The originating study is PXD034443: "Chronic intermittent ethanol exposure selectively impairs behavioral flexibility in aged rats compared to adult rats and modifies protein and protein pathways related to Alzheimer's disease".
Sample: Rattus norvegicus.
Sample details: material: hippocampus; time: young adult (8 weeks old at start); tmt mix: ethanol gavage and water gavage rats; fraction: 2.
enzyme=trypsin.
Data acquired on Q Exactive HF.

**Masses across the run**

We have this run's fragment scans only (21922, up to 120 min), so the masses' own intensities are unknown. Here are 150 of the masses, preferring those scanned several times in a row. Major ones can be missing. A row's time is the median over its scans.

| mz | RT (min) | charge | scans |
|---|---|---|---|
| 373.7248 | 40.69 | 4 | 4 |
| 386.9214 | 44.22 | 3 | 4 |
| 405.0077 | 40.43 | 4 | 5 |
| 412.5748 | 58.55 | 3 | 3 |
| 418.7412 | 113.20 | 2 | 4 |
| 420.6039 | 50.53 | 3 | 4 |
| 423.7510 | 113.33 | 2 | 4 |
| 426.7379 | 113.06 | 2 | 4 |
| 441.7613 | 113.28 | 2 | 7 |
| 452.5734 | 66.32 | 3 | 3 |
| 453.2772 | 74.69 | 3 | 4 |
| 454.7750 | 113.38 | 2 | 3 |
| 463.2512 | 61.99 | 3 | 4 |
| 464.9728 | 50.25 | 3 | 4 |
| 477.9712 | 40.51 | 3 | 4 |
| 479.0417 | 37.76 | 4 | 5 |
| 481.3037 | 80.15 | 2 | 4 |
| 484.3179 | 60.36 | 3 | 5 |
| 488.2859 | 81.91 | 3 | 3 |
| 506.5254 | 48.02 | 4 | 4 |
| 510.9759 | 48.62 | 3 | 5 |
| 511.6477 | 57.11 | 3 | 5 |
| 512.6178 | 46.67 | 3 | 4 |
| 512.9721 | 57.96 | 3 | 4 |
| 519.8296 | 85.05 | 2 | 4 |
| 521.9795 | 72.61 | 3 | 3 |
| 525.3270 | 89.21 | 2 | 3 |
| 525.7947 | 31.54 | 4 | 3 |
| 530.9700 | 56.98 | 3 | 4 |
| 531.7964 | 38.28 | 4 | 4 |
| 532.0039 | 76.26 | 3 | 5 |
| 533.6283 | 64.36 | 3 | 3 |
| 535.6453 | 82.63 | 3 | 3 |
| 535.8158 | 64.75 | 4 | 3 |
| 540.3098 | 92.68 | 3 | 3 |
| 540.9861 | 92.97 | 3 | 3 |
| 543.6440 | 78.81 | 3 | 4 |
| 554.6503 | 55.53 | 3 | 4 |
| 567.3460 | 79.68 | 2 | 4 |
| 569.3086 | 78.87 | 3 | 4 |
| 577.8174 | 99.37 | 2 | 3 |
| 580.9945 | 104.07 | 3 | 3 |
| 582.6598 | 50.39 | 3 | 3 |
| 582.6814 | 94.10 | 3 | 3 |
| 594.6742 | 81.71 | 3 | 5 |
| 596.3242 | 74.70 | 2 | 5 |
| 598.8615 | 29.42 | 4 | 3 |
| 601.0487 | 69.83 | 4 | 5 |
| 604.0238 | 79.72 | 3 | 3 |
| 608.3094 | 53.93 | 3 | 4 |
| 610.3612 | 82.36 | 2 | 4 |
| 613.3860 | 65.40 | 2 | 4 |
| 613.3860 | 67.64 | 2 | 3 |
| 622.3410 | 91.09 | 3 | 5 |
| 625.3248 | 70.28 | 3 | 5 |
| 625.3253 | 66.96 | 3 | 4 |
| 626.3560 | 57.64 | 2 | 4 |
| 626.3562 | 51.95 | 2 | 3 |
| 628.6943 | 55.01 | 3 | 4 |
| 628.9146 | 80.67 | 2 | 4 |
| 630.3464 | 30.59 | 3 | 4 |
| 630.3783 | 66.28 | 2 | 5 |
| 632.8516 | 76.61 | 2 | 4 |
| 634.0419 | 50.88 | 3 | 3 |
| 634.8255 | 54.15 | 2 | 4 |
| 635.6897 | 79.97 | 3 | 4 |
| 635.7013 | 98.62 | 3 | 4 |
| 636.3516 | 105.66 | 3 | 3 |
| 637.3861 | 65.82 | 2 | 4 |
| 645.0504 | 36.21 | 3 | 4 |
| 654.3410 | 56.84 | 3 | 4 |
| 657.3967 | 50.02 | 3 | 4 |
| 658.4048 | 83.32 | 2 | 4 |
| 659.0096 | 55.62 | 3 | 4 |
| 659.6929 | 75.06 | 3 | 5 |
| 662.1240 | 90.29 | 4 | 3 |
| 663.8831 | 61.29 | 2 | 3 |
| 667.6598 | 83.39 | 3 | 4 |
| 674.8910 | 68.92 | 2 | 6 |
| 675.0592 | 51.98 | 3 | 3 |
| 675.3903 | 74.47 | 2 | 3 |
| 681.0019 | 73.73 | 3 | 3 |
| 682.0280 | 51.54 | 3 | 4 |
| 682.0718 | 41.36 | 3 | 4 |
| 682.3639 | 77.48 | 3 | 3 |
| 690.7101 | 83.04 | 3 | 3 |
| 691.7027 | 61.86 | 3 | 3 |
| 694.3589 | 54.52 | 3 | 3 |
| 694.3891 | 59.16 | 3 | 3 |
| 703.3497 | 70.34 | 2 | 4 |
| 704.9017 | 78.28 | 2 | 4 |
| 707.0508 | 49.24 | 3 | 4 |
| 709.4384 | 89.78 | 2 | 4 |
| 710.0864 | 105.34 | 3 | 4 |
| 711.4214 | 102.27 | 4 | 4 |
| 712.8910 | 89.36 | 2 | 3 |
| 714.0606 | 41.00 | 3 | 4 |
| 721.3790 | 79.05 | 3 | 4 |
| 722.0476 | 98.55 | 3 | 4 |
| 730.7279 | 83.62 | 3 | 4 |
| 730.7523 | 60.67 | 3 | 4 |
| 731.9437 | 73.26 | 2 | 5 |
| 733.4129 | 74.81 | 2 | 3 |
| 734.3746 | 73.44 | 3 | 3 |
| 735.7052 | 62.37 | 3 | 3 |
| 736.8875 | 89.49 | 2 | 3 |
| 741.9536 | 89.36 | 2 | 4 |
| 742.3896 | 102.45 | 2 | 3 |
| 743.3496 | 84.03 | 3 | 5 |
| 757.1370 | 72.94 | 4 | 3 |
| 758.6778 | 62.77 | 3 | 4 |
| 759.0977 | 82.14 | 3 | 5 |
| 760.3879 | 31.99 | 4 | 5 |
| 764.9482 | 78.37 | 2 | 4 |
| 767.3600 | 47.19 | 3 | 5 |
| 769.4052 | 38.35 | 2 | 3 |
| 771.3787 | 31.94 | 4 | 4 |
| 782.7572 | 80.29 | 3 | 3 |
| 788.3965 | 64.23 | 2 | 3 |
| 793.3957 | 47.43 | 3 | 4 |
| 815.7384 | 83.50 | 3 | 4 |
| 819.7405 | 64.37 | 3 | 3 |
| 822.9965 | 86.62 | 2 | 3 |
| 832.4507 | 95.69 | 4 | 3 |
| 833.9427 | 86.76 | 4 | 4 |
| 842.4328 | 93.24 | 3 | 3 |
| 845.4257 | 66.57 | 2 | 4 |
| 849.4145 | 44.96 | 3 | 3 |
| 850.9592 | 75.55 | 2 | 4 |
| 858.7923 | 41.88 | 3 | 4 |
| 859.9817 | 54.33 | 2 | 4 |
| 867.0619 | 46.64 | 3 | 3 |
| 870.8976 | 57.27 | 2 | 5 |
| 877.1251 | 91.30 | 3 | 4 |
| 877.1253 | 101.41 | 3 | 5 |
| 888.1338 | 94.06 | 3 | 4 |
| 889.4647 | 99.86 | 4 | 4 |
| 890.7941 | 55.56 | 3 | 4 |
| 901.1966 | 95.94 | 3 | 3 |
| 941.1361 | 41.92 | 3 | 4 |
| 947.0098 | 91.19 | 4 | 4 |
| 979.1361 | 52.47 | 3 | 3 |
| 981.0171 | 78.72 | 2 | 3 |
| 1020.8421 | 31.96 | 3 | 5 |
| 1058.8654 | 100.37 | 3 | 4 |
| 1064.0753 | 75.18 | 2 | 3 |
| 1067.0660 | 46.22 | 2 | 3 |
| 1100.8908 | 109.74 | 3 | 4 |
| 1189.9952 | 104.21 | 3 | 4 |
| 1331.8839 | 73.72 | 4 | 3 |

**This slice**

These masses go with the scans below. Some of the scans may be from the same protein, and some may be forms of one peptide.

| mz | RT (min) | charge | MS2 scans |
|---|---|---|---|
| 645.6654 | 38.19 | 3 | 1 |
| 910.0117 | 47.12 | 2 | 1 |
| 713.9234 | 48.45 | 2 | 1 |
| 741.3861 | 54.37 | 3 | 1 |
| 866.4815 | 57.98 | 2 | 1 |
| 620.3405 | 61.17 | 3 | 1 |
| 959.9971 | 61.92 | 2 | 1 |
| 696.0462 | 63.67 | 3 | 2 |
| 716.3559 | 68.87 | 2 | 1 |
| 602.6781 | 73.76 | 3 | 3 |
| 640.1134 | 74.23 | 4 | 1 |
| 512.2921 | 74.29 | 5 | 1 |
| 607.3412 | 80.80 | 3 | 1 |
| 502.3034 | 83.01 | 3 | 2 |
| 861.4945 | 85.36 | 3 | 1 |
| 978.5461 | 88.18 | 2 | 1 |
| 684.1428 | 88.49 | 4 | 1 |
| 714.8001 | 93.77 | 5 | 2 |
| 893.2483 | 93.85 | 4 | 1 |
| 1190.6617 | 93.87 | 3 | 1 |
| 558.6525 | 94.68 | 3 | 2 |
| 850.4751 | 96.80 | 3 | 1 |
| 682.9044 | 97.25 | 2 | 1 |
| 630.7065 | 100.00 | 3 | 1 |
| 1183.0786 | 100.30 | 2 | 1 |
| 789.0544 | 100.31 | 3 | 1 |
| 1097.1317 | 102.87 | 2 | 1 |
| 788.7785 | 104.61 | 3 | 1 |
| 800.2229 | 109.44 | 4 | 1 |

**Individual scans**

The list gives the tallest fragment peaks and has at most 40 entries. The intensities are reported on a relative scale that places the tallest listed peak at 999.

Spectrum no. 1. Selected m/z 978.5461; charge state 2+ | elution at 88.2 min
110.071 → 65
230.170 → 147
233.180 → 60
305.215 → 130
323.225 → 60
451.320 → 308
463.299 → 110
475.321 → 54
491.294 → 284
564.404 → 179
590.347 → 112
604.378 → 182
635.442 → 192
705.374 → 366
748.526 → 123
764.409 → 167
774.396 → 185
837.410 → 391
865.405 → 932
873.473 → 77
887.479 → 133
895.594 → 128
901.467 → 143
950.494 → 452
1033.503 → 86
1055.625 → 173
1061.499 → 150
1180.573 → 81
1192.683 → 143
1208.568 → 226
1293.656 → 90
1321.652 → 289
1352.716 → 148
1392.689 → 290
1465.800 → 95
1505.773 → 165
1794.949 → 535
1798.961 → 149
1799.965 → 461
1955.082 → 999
Proposed peptide: [TMTpro]-WIC[Carbamidomethyl]HC[Carbamidomethyl]FLALK[TMTpro]
Certainty: confident
Fragment annotation: 110.07 is immonium H, 305.22 is cleaved tag, 451.32 is y1, 463.30 is a1, 491.29 is b1, 564.40 is y2, 604.38 is b2, 635.44 is y3, 748.53 is y4, 764.41 is b3, 873.47 is a4, 895.59 is y5, 901.47 is b4, 1033.50 is a5, 1055.63 is y6, 1061.50 is b5, 1180.57 is a6, 1192.68 is y7, 1208.57 is b6, 1293.66 is a7, 1321.65 is b7, 1352.72 is y8, 1392.69 is b8, 1465.80 is y9, 1505.77 is b9

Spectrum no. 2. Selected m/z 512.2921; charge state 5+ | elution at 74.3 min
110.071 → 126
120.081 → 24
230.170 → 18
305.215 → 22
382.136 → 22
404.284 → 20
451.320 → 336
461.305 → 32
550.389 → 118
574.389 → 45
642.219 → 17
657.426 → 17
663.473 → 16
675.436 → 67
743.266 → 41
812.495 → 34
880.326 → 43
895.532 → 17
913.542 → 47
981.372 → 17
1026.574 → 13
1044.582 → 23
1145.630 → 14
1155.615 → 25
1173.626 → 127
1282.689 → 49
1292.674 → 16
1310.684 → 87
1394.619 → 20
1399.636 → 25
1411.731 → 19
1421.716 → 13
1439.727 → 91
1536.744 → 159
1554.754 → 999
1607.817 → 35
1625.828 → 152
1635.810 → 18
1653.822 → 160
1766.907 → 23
Proposed peptide: [TMTpro]-VGLTHTMEHEDVIQIVK[TMTpro]
Certainty: confident
Fragment annotation: 110.07 is immonium H, 305.22 is cleaved tag, 382.14 is HED internal, 404.28 is b1, 451.32 is y1, 461.31 is b2, 550.39 is y2, 574.39 is b3, 657.43 is b4-H2O, 663.47 is y3, 675.44 is b4, 812.50 is b5, 895.53 is b6-H2O, 913.54 is b6, 1026.57 is b7-H2O, 1044.58 is b7, 1145.63 is a8, 1155.62 is b8-H2O, 1173.63 is b8, 1282.69 is a9, 1292.67 is b9-H2O, 1310.68 is b9, 1411.73 is a10, 1421.72 is b10-H2O, 1439.73 is b10, 1536.74 is b11-H2O, 1554.75 is b11, 1625.83 is a12, 1635.81 is b12-H2O, 1653.82 is b12, 1766.91 is b13

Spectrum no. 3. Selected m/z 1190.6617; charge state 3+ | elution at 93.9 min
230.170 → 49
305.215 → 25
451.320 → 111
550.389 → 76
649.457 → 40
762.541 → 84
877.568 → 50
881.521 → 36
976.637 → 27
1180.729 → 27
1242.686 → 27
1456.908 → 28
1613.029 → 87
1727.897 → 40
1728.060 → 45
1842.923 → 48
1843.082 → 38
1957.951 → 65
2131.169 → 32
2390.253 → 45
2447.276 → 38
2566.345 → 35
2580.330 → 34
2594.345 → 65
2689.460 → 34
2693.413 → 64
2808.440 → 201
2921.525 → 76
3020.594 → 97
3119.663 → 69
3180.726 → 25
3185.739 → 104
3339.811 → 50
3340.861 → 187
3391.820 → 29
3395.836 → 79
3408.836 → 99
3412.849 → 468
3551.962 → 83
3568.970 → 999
Proposed peptide: IDGNLVIRPYTPVSSDDDK[TMTpro]GFVDLVVK[TMTpro]
Certainty: confident
Fragment annotation: 305.22 is cleaved tag, 451.32 is y1, 550.39 is y2, 649.46 is y3, 762.54 is y4, 877.57 is y5, 881.52 is b8, 976.64 is y6, 1180.73 is y8, 1242.69 is b11, 1613.03 is y9, 1727.90 is b16, 1728.06 is y10, 1842.92 is b17, 1843.08 is y11, 1957.95 is b18, 2390.25 is b19, 2447.28 is b20, 2566.35 is a21, 2594.35 is b21, 2689.46 is y19, 2693.41 is b22, 2808.44 is b23, 2921.53 is b24, 3020.59 is b25, 3119.66 is b26

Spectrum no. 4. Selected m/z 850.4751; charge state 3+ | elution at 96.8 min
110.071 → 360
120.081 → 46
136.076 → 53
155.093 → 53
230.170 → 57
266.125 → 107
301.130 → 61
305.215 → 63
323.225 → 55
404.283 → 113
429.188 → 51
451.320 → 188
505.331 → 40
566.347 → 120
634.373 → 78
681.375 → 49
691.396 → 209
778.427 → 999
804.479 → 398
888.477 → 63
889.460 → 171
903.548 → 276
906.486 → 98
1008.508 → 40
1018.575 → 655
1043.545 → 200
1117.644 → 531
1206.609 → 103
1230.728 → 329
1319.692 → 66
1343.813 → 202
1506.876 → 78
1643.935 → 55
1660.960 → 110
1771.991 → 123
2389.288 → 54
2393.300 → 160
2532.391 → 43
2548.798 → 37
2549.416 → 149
Proposed peptide: [TMTpro]-VTEGLVDVILYHQPDDK[TMTpro]
Certainty: confident
Fragment annotation: 110.07 is immonium H, 136.08 is immonium Y, 266.13 is HQ internal, 301.13 is YH internal, 305.22 is cleaved tag, 404.28 is b1, 429.19 is YHQ internal, 451.32 is y1, 505.33 is b2, 566.35 is y2, 634.37 is b3, 681.38 is y3, 691.40 is b4, 778.43 is y4, 804.48 is b5, 888.48 is y5-H2O, 889.46 is y5-NH3, 903.55 is b6, 906.49 is y5, 1018.58 is b7, 1043.55 is y6, 1117.64 is b8, 1206.61 is y7, 1230.73 is b9, 1319.69 is y8, 1343.81 is b10, 1506.88 is b11, 1643.94 is b12, 1771.99 is b13, 2549.42 is p

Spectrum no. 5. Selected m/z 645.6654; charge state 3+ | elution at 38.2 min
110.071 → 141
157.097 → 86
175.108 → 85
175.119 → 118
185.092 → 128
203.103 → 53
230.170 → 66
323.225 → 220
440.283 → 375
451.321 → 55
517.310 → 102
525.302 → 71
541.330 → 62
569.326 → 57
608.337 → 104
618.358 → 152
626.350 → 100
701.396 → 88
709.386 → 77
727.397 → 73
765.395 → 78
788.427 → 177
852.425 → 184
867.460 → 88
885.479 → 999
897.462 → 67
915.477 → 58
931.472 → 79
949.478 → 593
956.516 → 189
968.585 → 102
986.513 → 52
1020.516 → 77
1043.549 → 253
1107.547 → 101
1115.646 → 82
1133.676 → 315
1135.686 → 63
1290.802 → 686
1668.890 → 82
Proposed peptide: [TMTpro]-TTYGTSAPSM[Oxidation]TSAALR
Certainty: probable
Fragment annotation: 175.12 is y1, 517.31 is y5, 618.36 is y6, 701.40 is y7-CH4SO, 709.39 is b4-H2O, 727.40 is b4, 765.40 is y7, 788.43 is y8-CH4SO, 852.43 is y8, 885.48 is y9-CH4SO, 897.46 is b6-H2O, 915.48 is b6, 931.47 is y9-H2O, 949.48 is y9, 956.52 is y10-CH4SO, 986.51 is b7, 1020.52 is y10, 1043.55 is y11-CH4SO, 1107.55 is y11

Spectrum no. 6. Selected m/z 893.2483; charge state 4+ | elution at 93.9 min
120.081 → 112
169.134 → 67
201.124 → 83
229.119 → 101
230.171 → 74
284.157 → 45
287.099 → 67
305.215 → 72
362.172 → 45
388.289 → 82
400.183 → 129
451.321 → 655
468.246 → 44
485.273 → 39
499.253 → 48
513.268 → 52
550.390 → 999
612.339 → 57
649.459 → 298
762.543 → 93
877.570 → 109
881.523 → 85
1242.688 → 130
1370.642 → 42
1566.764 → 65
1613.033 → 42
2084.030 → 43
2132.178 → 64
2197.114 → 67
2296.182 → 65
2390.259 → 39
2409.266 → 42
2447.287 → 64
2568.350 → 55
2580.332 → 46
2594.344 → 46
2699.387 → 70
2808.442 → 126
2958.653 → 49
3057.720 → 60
The same neutral mass as scan 3, at another charge and at about the same time. Shared peaks include scan 3's b21, b23, y1, y2, y3, y4, y5 and y9.
Proposed peptide: IDGNLVIRPYTPVSSDDDK[TMTpro]GFVDLVVK[TMTpro]
Certainty: confident
Fragment annotation: 120.08 is immonium F, 201.12 is a2, 229.12 is b2, 287.10 is DGN internal, 305.22 is cleaved tag, 362.17 is PYT internal, 400.18 is b4, 451.32 is y1, 485.27 is a5, 513.27 is b5, 550.39 is y2, 612.34 is b6, 649.46 is y3, 762.54 is y4, 877.57 is y5, 881.52 is b8, 1242.69 is b11, 1613.03 is y9, 2132.18 is y14, 2390.26 is b19, 2447.29 is b20, 2594.34 is b21, 2808.44 is b23, 2958.65 is y21, 3057.72 is y22

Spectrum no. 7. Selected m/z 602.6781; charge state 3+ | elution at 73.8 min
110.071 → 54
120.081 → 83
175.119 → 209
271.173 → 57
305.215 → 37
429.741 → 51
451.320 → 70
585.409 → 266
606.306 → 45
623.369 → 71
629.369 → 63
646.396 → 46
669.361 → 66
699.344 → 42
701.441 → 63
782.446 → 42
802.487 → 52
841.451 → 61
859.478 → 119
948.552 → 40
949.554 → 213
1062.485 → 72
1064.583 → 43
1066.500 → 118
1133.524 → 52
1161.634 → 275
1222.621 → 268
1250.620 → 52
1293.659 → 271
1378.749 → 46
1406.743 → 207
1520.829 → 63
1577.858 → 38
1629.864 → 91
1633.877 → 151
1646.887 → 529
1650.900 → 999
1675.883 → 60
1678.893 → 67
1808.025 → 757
Proposed peptide: [TMTpro]-GQRPDFTDAIILR
Certainty: probable
Fragment annotation: 120.08 is immonium F, 175.12 is y1, 271.17 is y2-NH3, 305.22 is cleaved tag, 429.74 is b5²⁺, 585.41 is y5, 629.37 is b3-NH3, 646.40 is b3, 841.45 is b5-NH3, 948.55 is y8

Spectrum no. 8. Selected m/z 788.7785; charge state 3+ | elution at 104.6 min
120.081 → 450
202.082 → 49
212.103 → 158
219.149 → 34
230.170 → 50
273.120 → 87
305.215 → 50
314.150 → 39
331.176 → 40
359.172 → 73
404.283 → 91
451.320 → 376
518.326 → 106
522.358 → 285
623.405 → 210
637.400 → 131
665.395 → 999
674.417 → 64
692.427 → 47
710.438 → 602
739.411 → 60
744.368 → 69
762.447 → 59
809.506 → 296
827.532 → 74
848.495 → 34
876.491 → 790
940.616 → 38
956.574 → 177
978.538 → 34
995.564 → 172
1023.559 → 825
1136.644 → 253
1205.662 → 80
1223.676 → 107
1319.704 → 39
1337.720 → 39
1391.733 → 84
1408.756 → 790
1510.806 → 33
Proposed peptide: [TMTpro]-VGGFPNFLSNAFVSTAK[TMTpro]
Certainty: confident
Fragment annotation: 120.08 is immonium F, 202.08 is SN internal, 212.10 is PN internal, 273.12 is SNA internal, 305.22 is cleaved tag, 359.17 is FPN internal, 404.28 is b1, 451.32 is y1, 518.33 is b3, 522.36 is y2, 623.41 is y3, 637.40 is a4, 665.40 is b4, 692.43 is y4-H2O, 710.44 is y4, 762.45 is b5, 809.51 is y5, 848.50 is a6, 876.49 is b6, 956.57 is y6, 995.56 is a7, 1023.56 is b7, 1136.64 is b8, 1205.66 is b9-H2O, 1223.68 is b9, 1319.70 is b10-H2O, 1337.72 is b10, 1391.73 is b11-NH3, 1408.76 is b11

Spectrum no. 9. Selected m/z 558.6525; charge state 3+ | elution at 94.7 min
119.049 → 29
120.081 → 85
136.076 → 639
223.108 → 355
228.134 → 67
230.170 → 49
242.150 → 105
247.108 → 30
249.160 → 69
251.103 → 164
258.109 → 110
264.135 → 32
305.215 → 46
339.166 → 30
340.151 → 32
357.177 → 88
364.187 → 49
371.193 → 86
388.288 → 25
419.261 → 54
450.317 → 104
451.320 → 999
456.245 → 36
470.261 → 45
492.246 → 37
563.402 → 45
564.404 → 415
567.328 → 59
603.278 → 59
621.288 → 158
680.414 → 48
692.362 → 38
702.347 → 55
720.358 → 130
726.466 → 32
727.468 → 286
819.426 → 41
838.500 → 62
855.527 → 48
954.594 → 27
Proposed peptide: SYIQEVVQYIK[TMTpro]
Certainty: confident
Fragment annotation: 136.08 is immonium Y, 223.11 is a2, 228.13 is VQ internal, 242.15 is IQ internal, 251.10 is b2, 258.11 is QE internal, 305.22 is cleaved tag, 339.17 is QEV-H2O internal, 357.18 is QEV internal, 364.19 is b3, 371.19 is IQE internal, 451.32 is y1, 456.25 is QEVV internal, 470.26 is IQEV internal, 492.25 is b4, 564.40 is y2, 603.28 is b5-H2O, 621.29 is b5, 692.36 is a6, 702.35 is b6-H2O, 720.36 is b6, 727.47 is y3, 819.43 is b7, 838.50 is y4-NH3, 855.53 is y4, 954.59 is y5

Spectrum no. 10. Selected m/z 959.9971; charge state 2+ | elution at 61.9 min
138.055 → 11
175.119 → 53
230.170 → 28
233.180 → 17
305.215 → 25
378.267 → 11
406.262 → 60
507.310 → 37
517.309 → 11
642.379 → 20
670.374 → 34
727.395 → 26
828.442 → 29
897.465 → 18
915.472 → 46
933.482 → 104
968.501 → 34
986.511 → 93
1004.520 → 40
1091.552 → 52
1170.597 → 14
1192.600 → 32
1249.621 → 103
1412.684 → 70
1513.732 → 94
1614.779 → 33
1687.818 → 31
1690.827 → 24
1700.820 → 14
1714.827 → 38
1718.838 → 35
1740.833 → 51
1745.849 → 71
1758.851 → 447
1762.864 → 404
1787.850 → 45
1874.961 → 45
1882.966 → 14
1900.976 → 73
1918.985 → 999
Relative to scan 5, this peptide measures about 15.99 Da lighter. Recurring here: that scan's b4, b6, b7, y1 and y5. Shifted by that mass: that scan's y9 to 933.48, y10 to 1004.52, y11 to 1091.55.
Proposed peptide: [TMTpro]-TTYGTSAPSMTSAALR
Certainty: confident
Fragment annotation: 175.12 is y1, 305.22 is cleaved tag, 378.27 is a1, 406.26 is b1, 507.31 is b2, 517.31 is y5, 642.38 is a3, 670.37 is b3, 727.40 is b4, 828.44 is b5, 897.47 is b6-H2O, 915.47 is b6, 933.48 is y9, 968.50 is b7-H2O, 986.51 is b7, 1004.52 is y10, 1091.55 is y11, 1170.60 is b9, 1192.60 is y12, 1249.62 is y13, 1412.68 is y14, 1513.73 is y15, 1918.99 is p

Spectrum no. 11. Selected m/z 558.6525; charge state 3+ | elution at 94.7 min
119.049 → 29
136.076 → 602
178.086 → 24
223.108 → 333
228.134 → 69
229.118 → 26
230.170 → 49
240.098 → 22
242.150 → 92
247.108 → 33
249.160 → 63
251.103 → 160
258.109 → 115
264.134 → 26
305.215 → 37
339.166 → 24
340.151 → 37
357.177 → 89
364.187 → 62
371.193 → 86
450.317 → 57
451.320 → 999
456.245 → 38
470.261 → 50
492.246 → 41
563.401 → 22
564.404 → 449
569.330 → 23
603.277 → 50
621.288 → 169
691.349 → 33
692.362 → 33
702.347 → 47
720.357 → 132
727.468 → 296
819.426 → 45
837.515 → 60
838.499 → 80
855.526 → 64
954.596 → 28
Same precursor as scan 9 and at about the same time. The peaks in common include scan 9's b5, b6, b7, y1, y2, y3, y4 and y5.
Proposed peptide: SYIQEVVQYIK[TMTpro]
Certainty: confident
Fragment annotation: 136.08 is immonium Y, 223.11 is a2, 228.13 is VQ internal, 229.12 is EV internal, 240.10 is QE-H2O internal, 242.15 is IQ internal, 251.10 is b2, 258.11 is QE internal, 305.22 is cleaved tag, 339.17 is QEV-H2O internal, 357.18 is QEV internal, 364.19 is b3, 371.19 is IQE internal, 451.32 is y1, 456.25 is QEVV internal, 470.26 is IQEV internal, 492.25 is b4, 564.40 is y2, 603.28 is b5-H2O, 621.29 is b5, 692.36 is a6, 702.35 is b6-H2O, 720.36 is b6, 727.47 is y3, 819.43 is b7, 837.52 is y4-H2O, 838.50 is y4-NH3, 855.53 is y4, 954.60 is y5

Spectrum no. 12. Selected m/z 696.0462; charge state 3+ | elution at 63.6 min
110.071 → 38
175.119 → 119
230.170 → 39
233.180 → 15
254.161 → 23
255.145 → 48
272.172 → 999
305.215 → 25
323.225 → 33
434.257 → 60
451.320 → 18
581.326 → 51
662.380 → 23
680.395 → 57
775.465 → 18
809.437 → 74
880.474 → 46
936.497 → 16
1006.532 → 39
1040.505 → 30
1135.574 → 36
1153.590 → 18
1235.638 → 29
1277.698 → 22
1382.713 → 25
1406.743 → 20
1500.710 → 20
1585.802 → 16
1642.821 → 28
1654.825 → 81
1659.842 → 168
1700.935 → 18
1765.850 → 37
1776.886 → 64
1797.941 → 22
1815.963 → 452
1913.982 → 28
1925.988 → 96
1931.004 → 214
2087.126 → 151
Proposed peptide: [TMTpro]-EFVEAC[Carbamidomethyl]LNK[TMTpro]DPR
Certainty: confident
Fragment annotation: 175.12 is y1, 254.16 is y2-H2O, 255.15 is y2-NH3, 272.17 is y2, 305.22 is cleaved tag, 434.26 is b1, 581.33 is b2, 662.38 is b3-H2O, 680.40 is b3, 775.47 is LNK[TMTpro]D internal, 809.44 is b4, 880.47 is b5, 1040.51 is b6, 1135.57 is b7-H2O, 1153.59 is b7, 1277.70 is y8, 1406.74 is y9, 1797.94 is b10-NH3

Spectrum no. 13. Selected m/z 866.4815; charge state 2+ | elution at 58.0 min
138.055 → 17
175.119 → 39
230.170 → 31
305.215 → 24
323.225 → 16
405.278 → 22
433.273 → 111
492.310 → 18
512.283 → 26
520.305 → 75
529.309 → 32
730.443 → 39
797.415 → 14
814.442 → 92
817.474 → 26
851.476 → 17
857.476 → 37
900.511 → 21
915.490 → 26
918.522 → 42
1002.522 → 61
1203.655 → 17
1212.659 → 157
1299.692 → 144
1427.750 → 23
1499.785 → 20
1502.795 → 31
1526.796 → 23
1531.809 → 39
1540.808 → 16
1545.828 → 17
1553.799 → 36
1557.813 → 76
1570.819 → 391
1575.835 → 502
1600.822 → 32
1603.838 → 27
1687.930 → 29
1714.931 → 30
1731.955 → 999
Proposed peptide: [TMTpro]-QSPISTPTSPGSLR
Certainty: confident
Fragment annotation: 175.12 is y1, 305.22 is cleaved tag, 405.28 is a1, 433.27 is b1, 492.31 is a2, 512.28 is y5-NH3, 520.31 is b2, 529.31 is y5, 730.44 is b4, 797.42 is y8-NH3, 814.44 is y8, 817.47 is b5, 857.48 is p-H2O²⁺, 900.51 is b6-H2O, 915.49 is y9, 918.52 is b6, 1002.52 is y10, 1203.66 is b9, 1212.66 is y12, 1299.69 is y13, 1540.81 is b13-NH3, 1731.96 is p

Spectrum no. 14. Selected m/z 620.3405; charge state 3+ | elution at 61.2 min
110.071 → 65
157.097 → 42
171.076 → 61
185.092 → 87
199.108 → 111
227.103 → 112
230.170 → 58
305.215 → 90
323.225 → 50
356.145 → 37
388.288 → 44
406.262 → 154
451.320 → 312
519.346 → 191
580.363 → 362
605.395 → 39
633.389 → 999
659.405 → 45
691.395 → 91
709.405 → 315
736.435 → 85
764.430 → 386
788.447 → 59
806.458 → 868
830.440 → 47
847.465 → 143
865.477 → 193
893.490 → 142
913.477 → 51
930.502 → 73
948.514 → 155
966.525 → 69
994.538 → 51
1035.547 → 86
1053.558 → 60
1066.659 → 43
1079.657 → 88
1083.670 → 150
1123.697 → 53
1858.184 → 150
Proposed peptide: [TMTpro]-TLNMTTSPEEK[TMTpro]
Certainty: confident
Fragment annotation: 157.10 is SP-CO internal, 185.09 is SP internal, 199.11 is PE-CO internal, 227.10 is PE internal, 305.22 is cleaved tag, 356.15 is PEE internal, 406.26 is b1, 451.32 is y1, 519.35 is b2, 580.36 is y2, 605.40 is a3, 633.39 is b3, 691.40 is y3-H2O, 709.41 is y3, 736.44 is a4, 764.43 is b4, 788.45 is y4-H2O, 806.46 is y4, 847.47 is b5-H2O, 865.48 is b5, 893.49 is y5, 948.51 is b6-H2O, 966.53 is b6, 994.54 is y6, 1035.55 is b7-H2O, 1053.56 is b7

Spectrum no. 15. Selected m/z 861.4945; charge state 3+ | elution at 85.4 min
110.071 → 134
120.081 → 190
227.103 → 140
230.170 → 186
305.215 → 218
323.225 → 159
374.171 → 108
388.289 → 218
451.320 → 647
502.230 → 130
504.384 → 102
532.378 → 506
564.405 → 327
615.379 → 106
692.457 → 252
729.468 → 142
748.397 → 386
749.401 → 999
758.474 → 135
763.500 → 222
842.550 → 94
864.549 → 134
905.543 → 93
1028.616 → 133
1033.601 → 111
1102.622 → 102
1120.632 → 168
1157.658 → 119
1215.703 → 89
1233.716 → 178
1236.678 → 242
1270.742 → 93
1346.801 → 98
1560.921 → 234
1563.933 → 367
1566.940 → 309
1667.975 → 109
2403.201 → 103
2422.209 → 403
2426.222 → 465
Proposed peptide: K[TMTpro]VPEFQSLIGEDATAQLK[TMTpro]
Certainty: confident
Fragment annotation: 120.08 is immonium F, 227.10 is PE internal, 305.22 is cleaved tag, 374.17 is PEF internal, 451.32 is y1, 502.23 is PEFQ internal, 504.38 is a2, 532.38 is b2, 564.41 is y2, 692.46 is y3, 758.47 is b4, 763.50 is y4, 864.55 is y5, 905.54 is b5, 1033.60 is b6, 1102.62 is b7-H2O, 1120.63 is b7, 1215.70 is b8-H2O, 1233.72 is b8, 1236.68 is y9, 1346.80 is b9

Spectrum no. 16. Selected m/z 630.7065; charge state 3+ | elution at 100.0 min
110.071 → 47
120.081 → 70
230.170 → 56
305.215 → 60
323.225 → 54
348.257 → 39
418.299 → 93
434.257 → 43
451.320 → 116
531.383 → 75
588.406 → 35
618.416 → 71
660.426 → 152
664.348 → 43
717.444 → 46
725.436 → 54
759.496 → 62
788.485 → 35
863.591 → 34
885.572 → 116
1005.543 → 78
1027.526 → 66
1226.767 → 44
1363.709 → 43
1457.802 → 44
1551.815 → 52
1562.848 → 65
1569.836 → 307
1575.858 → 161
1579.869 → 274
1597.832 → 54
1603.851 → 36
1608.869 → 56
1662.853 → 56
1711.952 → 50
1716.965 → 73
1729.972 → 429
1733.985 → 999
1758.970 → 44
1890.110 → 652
Proposed peptide: [TMTpro]-ETELLDLSLVK[TMTpro] with a sodium ion in place of a proton (+21.982 Da) (unlocalised)
Certainty: unlikely
Fragment annotation: 305.22 is cleaved tag, 434.26 is b1, 451.32 is y1, 664.35 is b3, 863.59 is y5, 1027.53 is b6, 1226.77 is y8, 1890.11 is p

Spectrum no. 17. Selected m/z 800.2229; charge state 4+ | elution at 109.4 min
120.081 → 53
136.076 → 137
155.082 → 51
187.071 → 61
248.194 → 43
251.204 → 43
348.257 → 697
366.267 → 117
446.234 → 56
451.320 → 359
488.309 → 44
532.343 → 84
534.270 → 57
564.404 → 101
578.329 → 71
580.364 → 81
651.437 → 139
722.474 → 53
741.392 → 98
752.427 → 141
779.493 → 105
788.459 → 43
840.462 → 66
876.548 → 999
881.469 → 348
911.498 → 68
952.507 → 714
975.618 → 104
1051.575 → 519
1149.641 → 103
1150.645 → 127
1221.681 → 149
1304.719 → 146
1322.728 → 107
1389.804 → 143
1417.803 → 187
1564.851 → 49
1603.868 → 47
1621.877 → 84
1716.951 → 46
Proposed peptide: [TMTpro]-NLYGEAVVATLEGLYLLVVPGASIK[TMTpro]
Certainty: confident
Fragment annotation: 136.08 is immonium Y, 155.08 is PG internal, 187.07 is GE internal, 451.32 is y1, 488.31 is y7²⁺, 532.34 is b2, 564.40 is y2, 651.44 is y3, 722.47 is y4, 752.43 is b4, 779.49 is y5, 876.55 is y6, 881.47 is b5, 952.51 is b6, 975.62 is y7, 1051.58 is b7, 1150.65 is b8, 1221.68 is b9, 1304.72 is b10-H2O, 1322.73 is b10, 1417.80 is b11-H2O, 1564.85 is b12, 1603.87 is b13-H2O, 1621.88 is b13, 1716.95 is b14-H2O

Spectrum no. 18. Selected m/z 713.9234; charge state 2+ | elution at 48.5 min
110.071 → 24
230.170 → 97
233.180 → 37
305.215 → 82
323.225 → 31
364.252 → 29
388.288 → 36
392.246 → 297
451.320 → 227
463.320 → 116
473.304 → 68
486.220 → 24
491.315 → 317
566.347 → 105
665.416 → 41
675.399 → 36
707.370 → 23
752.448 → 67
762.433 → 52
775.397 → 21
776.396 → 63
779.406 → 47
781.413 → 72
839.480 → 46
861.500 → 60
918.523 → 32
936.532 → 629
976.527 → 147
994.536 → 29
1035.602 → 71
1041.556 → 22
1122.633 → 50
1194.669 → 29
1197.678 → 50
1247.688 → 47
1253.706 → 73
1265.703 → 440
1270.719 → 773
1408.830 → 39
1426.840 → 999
Proposed peptide: [TMTpro]-SVPSSVDK[TMTpro]
Certainty: confident
Fragment annotation: 305.22 is cleaved tag, 364.25 is a1, 392.25 is b1, 451.32 is y1, 463.32 is a2, 473.30 is b2-H2O, 486.22 is PSSVD internal, 491.32 is b2, 566.35 is y2, 665.42 is y3, 675.40 is b4, 752.45 is y4, 762.43 is b5, 839.48 is y5, 861.50 is b6, 918.52 is y6-H2O, 936.53 is y6, 976.53 is b7, 1035.60 is y7, 1426.84 is p

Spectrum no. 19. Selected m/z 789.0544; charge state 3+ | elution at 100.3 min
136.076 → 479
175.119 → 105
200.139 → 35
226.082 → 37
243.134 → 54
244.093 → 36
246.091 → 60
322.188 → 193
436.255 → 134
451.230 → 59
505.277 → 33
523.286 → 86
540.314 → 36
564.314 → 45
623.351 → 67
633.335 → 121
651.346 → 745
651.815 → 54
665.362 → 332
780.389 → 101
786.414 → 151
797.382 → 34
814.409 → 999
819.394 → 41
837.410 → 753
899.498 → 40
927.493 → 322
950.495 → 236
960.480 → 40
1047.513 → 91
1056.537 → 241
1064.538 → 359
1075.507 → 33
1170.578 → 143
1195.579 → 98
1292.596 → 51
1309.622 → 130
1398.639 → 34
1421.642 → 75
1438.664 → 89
Proposed peptide: [TMTpro]-MSQYLENMNIGDTIEFR
Certainty: confident
Fragment annotation: 136.08 is immonium Y, 175.12 is y1, 226.08 is EN-H2O internal, 243.13 is LE internal, 244.09 is EN internal, 246.09 is NM internal, 322.19 is y2, 436.26 is b1, 451.23 is y3, 505.28 is b2-H2O, 523.29 is b2, 564.31 is y4, 623.35 is a3, 633.34 is b3-H2O, 651.35 is b3, 665.36 is y5, 780.39 is y6, 786.41 is a4, 797.38 is b4-NH3, 814.41 is b4, 819.39 is y7-H2O, 837.41 is y7, 899.50 is a5, 927.49 is b5, 950.50 is y8, 1047.51 is y9-NH3, 1056.54 is b6, 1064.54 is y9, 1170.58 is b7, 1195.58 is y10, 1292.60 is y11-NH3, 1309.62 is y11, 1398.64 is b9-NH3, 1421.64 is y12-NH3, 1438.66 is y12

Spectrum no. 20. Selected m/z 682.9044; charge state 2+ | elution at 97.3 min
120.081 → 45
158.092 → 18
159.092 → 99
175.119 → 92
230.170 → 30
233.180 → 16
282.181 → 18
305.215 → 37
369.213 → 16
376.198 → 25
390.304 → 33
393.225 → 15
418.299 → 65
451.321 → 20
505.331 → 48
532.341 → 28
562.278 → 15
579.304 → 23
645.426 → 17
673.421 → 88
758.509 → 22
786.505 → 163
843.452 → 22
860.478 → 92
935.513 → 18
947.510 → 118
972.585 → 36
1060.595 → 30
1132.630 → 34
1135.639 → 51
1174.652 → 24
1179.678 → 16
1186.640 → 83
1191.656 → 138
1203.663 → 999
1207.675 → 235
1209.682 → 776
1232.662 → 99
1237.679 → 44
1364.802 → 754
Proposed peptide: [TMTpro]-LSPALWFAR
Certainty: confident
Fragment annotation: 120.08 is immonium F, 158.09 is y1-NH3, 159.09 is immonium W, 175.12 is y1, 282.18 is PAL internal, 305.22 is cleaved tag, 369.21 is SPAL internal, 376.20 is y3-NH3, 390.30 is a1, 393.23 is y3, 418.30 is b1, 505.33 is b2, 562.28 is y4-NH3, 579.30 is y4, 645.43 is a4, 673.42 is b4, 758.51 is a5, 786.51 is b5, 843.45 is y7-NH3, 860.48 is y7, 947.51 is y8, 972.59 is b6, 1364.80 is p

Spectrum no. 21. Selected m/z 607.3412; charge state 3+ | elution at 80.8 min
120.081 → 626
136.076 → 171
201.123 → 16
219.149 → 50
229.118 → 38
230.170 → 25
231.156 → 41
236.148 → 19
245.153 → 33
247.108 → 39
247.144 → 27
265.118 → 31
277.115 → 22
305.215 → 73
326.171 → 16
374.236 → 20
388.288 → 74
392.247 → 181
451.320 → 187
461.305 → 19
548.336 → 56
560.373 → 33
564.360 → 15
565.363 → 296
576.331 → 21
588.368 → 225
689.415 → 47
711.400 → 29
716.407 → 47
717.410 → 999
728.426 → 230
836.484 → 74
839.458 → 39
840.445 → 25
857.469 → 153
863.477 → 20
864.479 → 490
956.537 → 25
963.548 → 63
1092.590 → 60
Proposed peptide: [TMTpro]-SPVEFVEYNK[TMTpro]
Certainty: confident
Fragment annotation: 120.08 is immonium F, 136.08 is immonium Y, 201.12 is VE-CO internal, 219.15 is FV-CO internal, 229.12 is VE internal, 247.14 is FV internal, 305.22 is cleaved tag, 326.17 is PVE internal, 392.25 is b1, 451.32 is y1, 461.31 is a2, 548.34 is y2-NH3, 560.37 is a3, 565.36 is y2, 588.37 is b3, 689.42 is a4, 711.40 is y3-NH3, 717.41 is b4, 728.43 is y3, 836.48 is a5, 839.46 is y4-H2O, 840.45 is y4-NH3, 857.47 is y4, 864.48 is b5, 956.54 is y5, 963.55 is b6, 1092.59 is b7

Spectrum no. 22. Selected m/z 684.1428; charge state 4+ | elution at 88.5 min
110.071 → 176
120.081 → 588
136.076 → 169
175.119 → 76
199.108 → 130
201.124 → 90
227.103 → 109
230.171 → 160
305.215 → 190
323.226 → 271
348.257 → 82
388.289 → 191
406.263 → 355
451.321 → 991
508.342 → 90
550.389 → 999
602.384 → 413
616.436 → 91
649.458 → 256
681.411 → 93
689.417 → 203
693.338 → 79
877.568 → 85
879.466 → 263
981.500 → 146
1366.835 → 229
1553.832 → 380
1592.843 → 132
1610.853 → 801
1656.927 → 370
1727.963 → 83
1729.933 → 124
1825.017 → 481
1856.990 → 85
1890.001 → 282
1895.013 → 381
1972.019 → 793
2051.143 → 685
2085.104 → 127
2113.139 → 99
Compared with scan 3, the neutral mass is about 836.42 Da lighter. Shared peaks include that scan's y1, y2, y3 and y5. Moved by the same mass: scan 3's b11 to 406.26 (b1 here), b19 to 1553.83 (b9 here), b20 to 1610.85 (b10 here), b22 to 1856.99 (b12 here), b23 to 1972.02 (b13 here).
Proposed peptide: [TMTpro]-TPVSSDDDK[TMTpro]GFVDLVVK[TMTpro]
Certainty: confident
Fragment annotation: 120.08 is immonium F, 305.22 is cleaved tag, 406.26 is b1, 451.32 is y1, 550.39 is y2, 602.38 is b3, 649.46 is y3, 689.42 is b4, 877.57 is y5, 879.47 is b11²⁺, 1553.83 is b9, 1592.84 is b10-H2O, 1610.85 is b10, 1856.99 is b12, 1972.02 is b13, 2085.10 is b14

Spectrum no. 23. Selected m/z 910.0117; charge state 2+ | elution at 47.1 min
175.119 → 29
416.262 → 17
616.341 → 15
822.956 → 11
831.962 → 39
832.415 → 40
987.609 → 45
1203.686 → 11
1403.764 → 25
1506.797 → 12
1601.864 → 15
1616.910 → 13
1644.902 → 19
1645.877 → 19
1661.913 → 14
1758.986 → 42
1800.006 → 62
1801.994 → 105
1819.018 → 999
Proposed peptide: not identified

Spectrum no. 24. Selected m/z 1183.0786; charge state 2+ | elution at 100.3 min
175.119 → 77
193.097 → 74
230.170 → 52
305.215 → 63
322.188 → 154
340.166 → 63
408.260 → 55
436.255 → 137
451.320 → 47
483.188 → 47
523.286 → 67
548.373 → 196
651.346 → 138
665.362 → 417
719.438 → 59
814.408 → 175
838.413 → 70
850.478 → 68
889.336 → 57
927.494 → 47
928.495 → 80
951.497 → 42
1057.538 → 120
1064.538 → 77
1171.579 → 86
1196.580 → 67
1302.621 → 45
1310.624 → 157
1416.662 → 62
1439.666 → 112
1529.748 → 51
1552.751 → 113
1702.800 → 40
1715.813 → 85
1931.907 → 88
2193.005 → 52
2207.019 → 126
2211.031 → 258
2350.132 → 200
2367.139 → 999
Same neutral mass as scan 19, at another charge and at about the same time. Shared peaks include scan 19's b2, b3, b4, b5, y1, y2, y5 and y9.
Proposed peptide: [TMTpro]-MSQYLENMNIGDTIEFR
Certainty: confident
Fragment annotation: 175.12 is y1, 305.22 is cleaved tag, 322.19 is y2, 408.26 is a1, 436.26 is b1, 523.29 is b2, 651.35 is b3, 665.36 is y5, 814.41 is b4, 927.49 is b5, 1064.54 is y9

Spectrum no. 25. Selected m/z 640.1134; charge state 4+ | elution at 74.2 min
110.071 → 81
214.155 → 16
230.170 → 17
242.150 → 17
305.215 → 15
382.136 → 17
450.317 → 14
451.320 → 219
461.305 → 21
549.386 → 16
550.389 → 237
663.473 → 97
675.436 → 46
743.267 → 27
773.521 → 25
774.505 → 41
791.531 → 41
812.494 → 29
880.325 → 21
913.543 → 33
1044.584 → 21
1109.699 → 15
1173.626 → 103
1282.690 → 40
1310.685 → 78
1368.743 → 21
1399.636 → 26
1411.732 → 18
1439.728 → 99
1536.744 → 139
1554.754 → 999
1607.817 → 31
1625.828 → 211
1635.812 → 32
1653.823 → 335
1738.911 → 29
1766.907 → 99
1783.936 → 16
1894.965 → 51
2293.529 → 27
The same neutral mass as scan 2, in a different charge state and at about the same time. Shared peaks include that scan's b9, b10, b11, b12, b13, y1, y2 and y3.
Proposed peptide: [TMTpro]-VGLTHTMEHEDVIQIVK[TMTpro]
Certainty: confident
Fragment annotation: 110.07 is immonium H, 214.16 is IQ-CO internal, 242.15 is IQ internal, 305.22 is cleaved tag, 382.14 is HED internal, 451.32 is y1, 461.31 is b2, 550.39 is y2, 663.47 is y3, 675.44 is b4, 773.52 is y4-H2O, 774.51 is y4-NH3, 791.53 is y4, 812.49 is b5, 913.54 is b6, 1044.58 is b7, 1173.63 is b8, 1282.69 is a9, 1310.69 is b9, 1411.73 is a10, 1439.73 is b10, 1536.74 is b11-H2O, 1554.75 is b11, 1625.83 is a12, 1635.81 is b12-H2O, 1653.82 is b12, 1738.91 is a13, 1766.91 is b13, 1894.97 is b14

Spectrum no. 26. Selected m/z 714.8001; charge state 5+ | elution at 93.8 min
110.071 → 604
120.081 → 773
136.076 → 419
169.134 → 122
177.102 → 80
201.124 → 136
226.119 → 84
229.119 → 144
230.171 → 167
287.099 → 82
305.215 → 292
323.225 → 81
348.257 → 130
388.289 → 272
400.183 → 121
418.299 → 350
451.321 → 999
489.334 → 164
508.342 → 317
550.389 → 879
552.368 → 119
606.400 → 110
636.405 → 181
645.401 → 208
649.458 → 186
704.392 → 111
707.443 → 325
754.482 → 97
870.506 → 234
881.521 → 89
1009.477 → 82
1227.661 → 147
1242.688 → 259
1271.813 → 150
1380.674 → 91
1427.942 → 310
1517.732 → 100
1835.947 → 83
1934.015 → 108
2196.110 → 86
Same neutral mass as scan 6, in a different charge state and at about the same time. Recurring here: scan 6's b2, b4, b8, b11, y1, y2 and y3.
Proposed peptide: IDGNLVIRPYTPVSSDDDK[TMTpro]GFVDLVVK[TMTpro]
Certainty: probable
Fragment annotation: 120.08 is immonium F, 136.08 is immonium Y, 201.12 is a2, 229.12 is b2, 287.10 is DGN internal, 305.22 is cleaved tag, 400.18 is b4, 451.32 is y1, 550.39 is y2, 649.46 is y3, 881.52 is b8, 1242.69 is b11

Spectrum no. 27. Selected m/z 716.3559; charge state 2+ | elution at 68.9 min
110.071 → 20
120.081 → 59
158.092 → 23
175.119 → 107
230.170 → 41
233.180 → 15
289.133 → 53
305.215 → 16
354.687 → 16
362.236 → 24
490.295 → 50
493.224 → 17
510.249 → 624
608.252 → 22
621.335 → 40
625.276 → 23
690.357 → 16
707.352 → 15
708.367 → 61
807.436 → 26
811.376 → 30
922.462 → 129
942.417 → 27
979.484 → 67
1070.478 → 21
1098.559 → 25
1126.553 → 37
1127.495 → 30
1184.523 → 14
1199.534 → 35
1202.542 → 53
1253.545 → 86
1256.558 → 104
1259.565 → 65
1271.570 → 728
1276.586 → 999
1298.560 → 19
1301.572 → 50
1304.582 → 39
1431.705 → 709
Proposed peptide: [TMTpro]-GQMSVDGFMR
Certainty: confident
Fragment annotation: 120.08 is immonium F, 158.09 is y1-NH3, 175.12 is y1, 289.13 is y2-NH3, 305.22 is cleaved tag, 362.24 is b1, 490.30 is b2, 493.22 is y4-NH3, 510.25 is y4, 608.25 is y5-NH3, 621.34 is b3, 625.28 is y5, 690.36 is b4-H2O, 707.35 is p-H2O²⁺, 708.37 is b4, 807.44 is b5, 811.38 is y7, 922.46 is b6, 942.42 is y8, 979.48 is b7, 1070.48 is y9, 1098.56 is a8, 1126.55 is b8, 1431.71 is p

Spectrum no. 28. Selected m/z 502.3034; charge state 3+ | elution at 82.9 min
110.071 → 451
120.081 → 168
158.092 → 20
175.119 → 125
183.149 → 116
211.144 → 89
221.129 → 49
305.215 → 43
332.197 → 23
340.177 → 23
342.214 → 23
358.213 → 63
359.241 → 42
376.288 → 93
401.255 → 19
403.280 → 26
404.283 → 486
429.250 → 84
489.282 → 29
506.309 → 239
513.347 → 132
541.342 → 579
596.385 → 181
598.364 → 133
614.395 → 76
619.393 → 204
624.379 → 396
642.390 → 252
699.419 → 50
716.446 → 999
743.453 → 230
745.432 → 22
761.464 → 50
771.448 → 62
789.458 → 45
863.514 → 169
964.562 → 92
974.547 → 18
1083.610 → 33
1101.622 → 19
Proposed peptide: [TMTpro]-VHTFPLFAIR
Certainty: confident
Fragment annotation: 110.07 is immonium H, 120.08 is immonium F, 158.09 is y1-NH3, 175.12 is y1, 183.15 is PL-CO internal, 211.14 is PL internal, 305.22 is cleaved tag, 332.20 is LFA internal, 342.21 is y3-NH3, 358.21 is FPL internal, 359.24 is y3, 376.29 is a1, 404.28 is b1, 429.25 is PLFA internal, 489.28 is y4-NH3, 506.31 is y4, 513.35 is a2, 541.34 is b2, 614.40 is a3, 619.39 is y5, 624.38 is b3-H2O, 642.39 is b3, 699.42 is y6-NH3, 716.45 is y6, 761.46 is a4, 771.45 is b4-H2O, 789.46 is b4, 863.51 is y7, 964.56 is y8, 1083.61 is y9-H2O, 1101.62 is y9

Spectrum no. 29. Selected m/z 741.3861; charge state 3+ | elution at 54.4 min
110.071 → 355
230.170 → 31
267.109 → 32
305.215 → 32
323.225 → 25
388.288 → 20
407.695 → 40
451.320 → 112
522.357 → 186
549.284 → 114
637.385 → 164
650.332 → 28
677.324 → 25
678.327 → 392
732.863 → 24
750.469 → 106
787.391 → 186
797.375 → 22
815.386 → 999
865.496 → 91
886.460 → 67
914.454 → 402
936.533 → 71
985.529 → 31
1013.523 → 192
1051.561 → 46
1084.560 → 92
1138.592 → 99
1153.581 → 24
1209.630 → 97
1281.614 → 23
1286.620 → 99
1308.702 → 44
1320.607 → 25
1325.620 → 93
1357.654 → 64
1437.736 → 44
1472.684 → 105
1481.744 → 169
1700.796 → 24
Proposed peptide: [TMTpro]-EDEHVVASDADLDAK[TMTpro]
Certainty: confident
Fragment annotation: 110.07 is immonium H, 267.11 is EH internal, 305.22 is cleaved tag, 451.32 is y1, 522.36 is y2, 549.28 is b2, 637.39 is y3, 650.33 is a3, 678.33 is b3, 750.47 is y4, 787.39 is a4, 797.38 is b4-H2O, 815.39 is b4, 865.50 is y5, 886.46 is a5, 914.45 is b5, 936.53 is y6, 985.53 is a6, 1013.52 is b6, 1051.56 is y7, 1084.56 is b7, 1138.59 is y8, 1153.58 is b8-H2O, 1209.63 is y9, 1286.62 is b9, 1308.70 is y10, 1357.65 is b10, 1472.68 is b11, 1700.80 is b13

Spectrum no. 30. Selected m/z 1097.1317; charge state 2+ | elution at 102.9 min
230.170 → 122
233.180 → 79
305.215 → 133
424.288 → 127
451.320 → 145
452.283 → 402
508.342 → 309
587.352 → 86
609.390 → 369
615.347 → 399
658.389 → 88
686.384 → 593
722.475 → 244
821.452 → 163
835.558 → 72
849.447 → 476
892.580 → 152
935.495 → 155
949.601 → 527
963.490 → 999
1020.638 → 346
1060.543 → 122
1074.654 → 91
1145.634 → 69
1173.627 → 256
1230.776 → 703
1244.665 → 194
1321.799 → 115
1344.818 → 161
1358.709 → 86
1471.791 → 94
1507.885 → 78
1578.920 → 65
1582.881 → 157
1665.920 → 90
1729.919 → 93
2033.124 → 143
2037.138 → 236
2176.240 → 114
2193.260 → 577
Proposed peptide: [TMTpro]-FYAYNPLAGGLLTGK[TMTpro]
Certainty: confident
Fragment annotation: 305.22 is cleaved tag, 424.29 is a1, 451.32 is y1, 452.28 is b1, 508.34 is y2, 587.35 is a2, 609.39 is y3, 615.35 is b2, 658.39 is a3, 686.38 is b3, 722.48 is y4, 821.45 is a4, 835.56 is y5, 849.45 is b4, 892.58 is y6, 935.50 is a5, 949.60 is y7, 963.49 is b5, 1020.64 is y8, 1060.54 is b6, 1145.63 is a7, 1173.63 is b7, 1230.78 is y10, 1244.67 is b8, 1344.82 is y11, 1358.71 is b10, 1471.79 is b11, 1507.89 is y12, 1578.92 is y13, 2193.26 is p

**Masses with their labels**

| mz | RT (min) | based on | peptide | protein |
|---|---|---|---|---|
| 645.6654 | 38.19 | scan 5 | [TMTpro]-TTYGTSAPSM[Oxidation]TSAALR | Akr7a2 |
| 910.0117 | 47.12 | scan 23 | unlabelled | - |
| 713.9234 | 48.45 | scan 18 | [TMTpro]-SVPSSVDK[TMTpro] | Ica1 |
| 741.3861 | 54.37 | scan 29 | [TMTpro]-EDEHVVASDADLDAK[TMTpro] | Ica1 |
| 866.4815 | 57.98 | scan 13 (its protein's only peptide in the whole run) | [TMTpro]-QSPISTPTSPGSLR | Dcx (rests on one peptide) |
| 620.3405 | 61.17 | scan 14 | [TMTpro]-TLNMTTSPEEK[TMTpro] | Gmps |
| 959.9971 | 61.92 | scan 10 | [TMTpro]-TTYGTSAPSMTSAALR | Akr7a2 |
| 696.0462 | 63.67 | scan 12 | [TMTpro]-EFVEAC[Carbamidomethyl]LNK[TMTpro]DPR | Stk25 |
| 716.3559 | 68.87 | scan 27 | [TMTpro]-GQMSVDGFMR | Plcb1 |
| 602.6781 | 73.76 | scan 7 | [TMTpro]-GQRPDFTDAIILR | Drg2 |
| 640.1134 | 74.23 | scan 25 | [TMTpro]-VGLTHTMEHEDVIQIVK[TMTpro] | Drg2 |
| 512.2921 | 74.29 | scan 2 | [TMTpro]-VGLTHTMEHEDVIQIVK[TMTpro] | Drg2 |
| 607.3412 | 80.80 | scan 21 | [TMTpro]-SPVEFVEYNK[TMTpro] | Plcb1 |
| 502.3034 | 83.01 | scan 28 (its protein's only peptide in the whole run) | [TMTpro]-VHTFPLFAIR | Syvn1 (rests on one peptide) |
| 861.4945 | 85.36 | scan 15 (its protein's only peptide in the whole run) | K[TMTpro]VPEFQSLIGEDATAQLK[TMTpro] | Mpi (rests on one peptide) |
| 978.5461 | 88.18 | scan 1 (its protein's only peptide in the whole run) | [TMTpro]-WIC[Carbamidomethyl]HC[Carbamidomethyl]FLALK[TMTpro] | Numbl (rests on one peptide) |
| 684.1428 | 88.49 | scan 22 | [TMTpro]-TPVSSDDDK[TMTpro]GFVDLVVK[TMTpro] | Cyb5r3 |
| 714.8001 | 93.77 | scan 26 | IDGNLVIRPYTPVSSDDDK[TMTpro]GFVDLVVK[TMTpro] | Cyb5r3 |
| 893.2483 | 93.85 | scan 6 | IDGNLVIRPYTPVSSDDDK[TMTpro]GFVDLVVK[TMTpro] | Cyb5r3 |
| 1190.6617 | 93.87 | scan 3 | IDGNLVIRPYTPVSSDDDK[TMTpro]GFVDLVVK[TMTpro] | Cyb5r3 |
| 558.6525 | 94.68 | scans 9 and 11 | SYIQEVVQYIK[TMTpro] | Plcb1 |
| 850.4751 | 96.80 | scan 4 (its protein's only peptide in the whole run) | [TMTpro]-VTEGLVDVILYHQPDDK[TMTpro] | Hnrnpr (rests on one peptide) |
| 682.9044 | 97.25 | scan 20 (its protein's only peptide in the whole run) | [TMTpro]-LSPALWFAR | S1pr5 (rests on one peptide) |
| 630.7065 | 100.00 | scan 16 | [TMTpro]-ETELLDLSLVK[TMTpro] + a sodium ion in place of a proton (+21.982 Da) (site open) (only a guess) | Plcb1, if the peptide is right |
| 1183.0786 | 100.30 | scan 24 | [TMTpro]-MSQYLENMNIGDTIEFR | Cyb5r3 |
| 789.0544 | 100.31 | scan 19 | [TMTpro]-MSQYLENMNIGDTIEFR | Cyb5r3 |
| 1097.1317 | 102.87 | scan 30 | [TMTpro]-FYAYNPLAGGLLTGK[TMTpro] | Akr7a2 |
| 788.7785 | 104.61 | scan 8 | [TMTpro]-VGGFPNFLSNAFVSTAK[TMTpro] | Nudt16l1 |
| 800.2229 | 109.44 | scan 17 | [TMTpro]-NLYGEAVVATLEGLYLLVVPGASIK[TMTpro] | Vps13c |

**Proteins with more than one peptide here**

- Scans 2, 7 and 25: 2 peptides of Developmentally-regulated GTP-binding protein 2 (Drg2, A6HF46). These scans cover residues 298-310 and 347-363 of its 364 residues.
- Scans 3, 6, 19, 22, 24 and 26: 3 peptides of NADH-cytochrome b5 reductase 3 (Cyb5r3, P20070). These scans cover residues 85-111 and 127-143 of its 301 residues.
- Scans 5, 10 and 30: 2 peptides of Aflatoxin B1 aldehyde reductase member 2 (Akr7a2, Q8CG45). These scans cover residues 230-244 and 290-305 of its 367 residues.
- Scans 9, 11, 21 and 27: 3 peptides of 1-phosphatidylinositol 4,5-bisphosphate phosphodiesterase beta-1 (Plcb1, P10687). These scans cover residues 288-297, 582-591 and 1101-1111 of its 1216 residues. Scan 16 may belong here too.
- Scans 18 and 29: 2 peptides of Islet cell autoantigen 1 (Ica1, Q63054). These scans cover residues 44-58 and 322-329 of its 480 residues.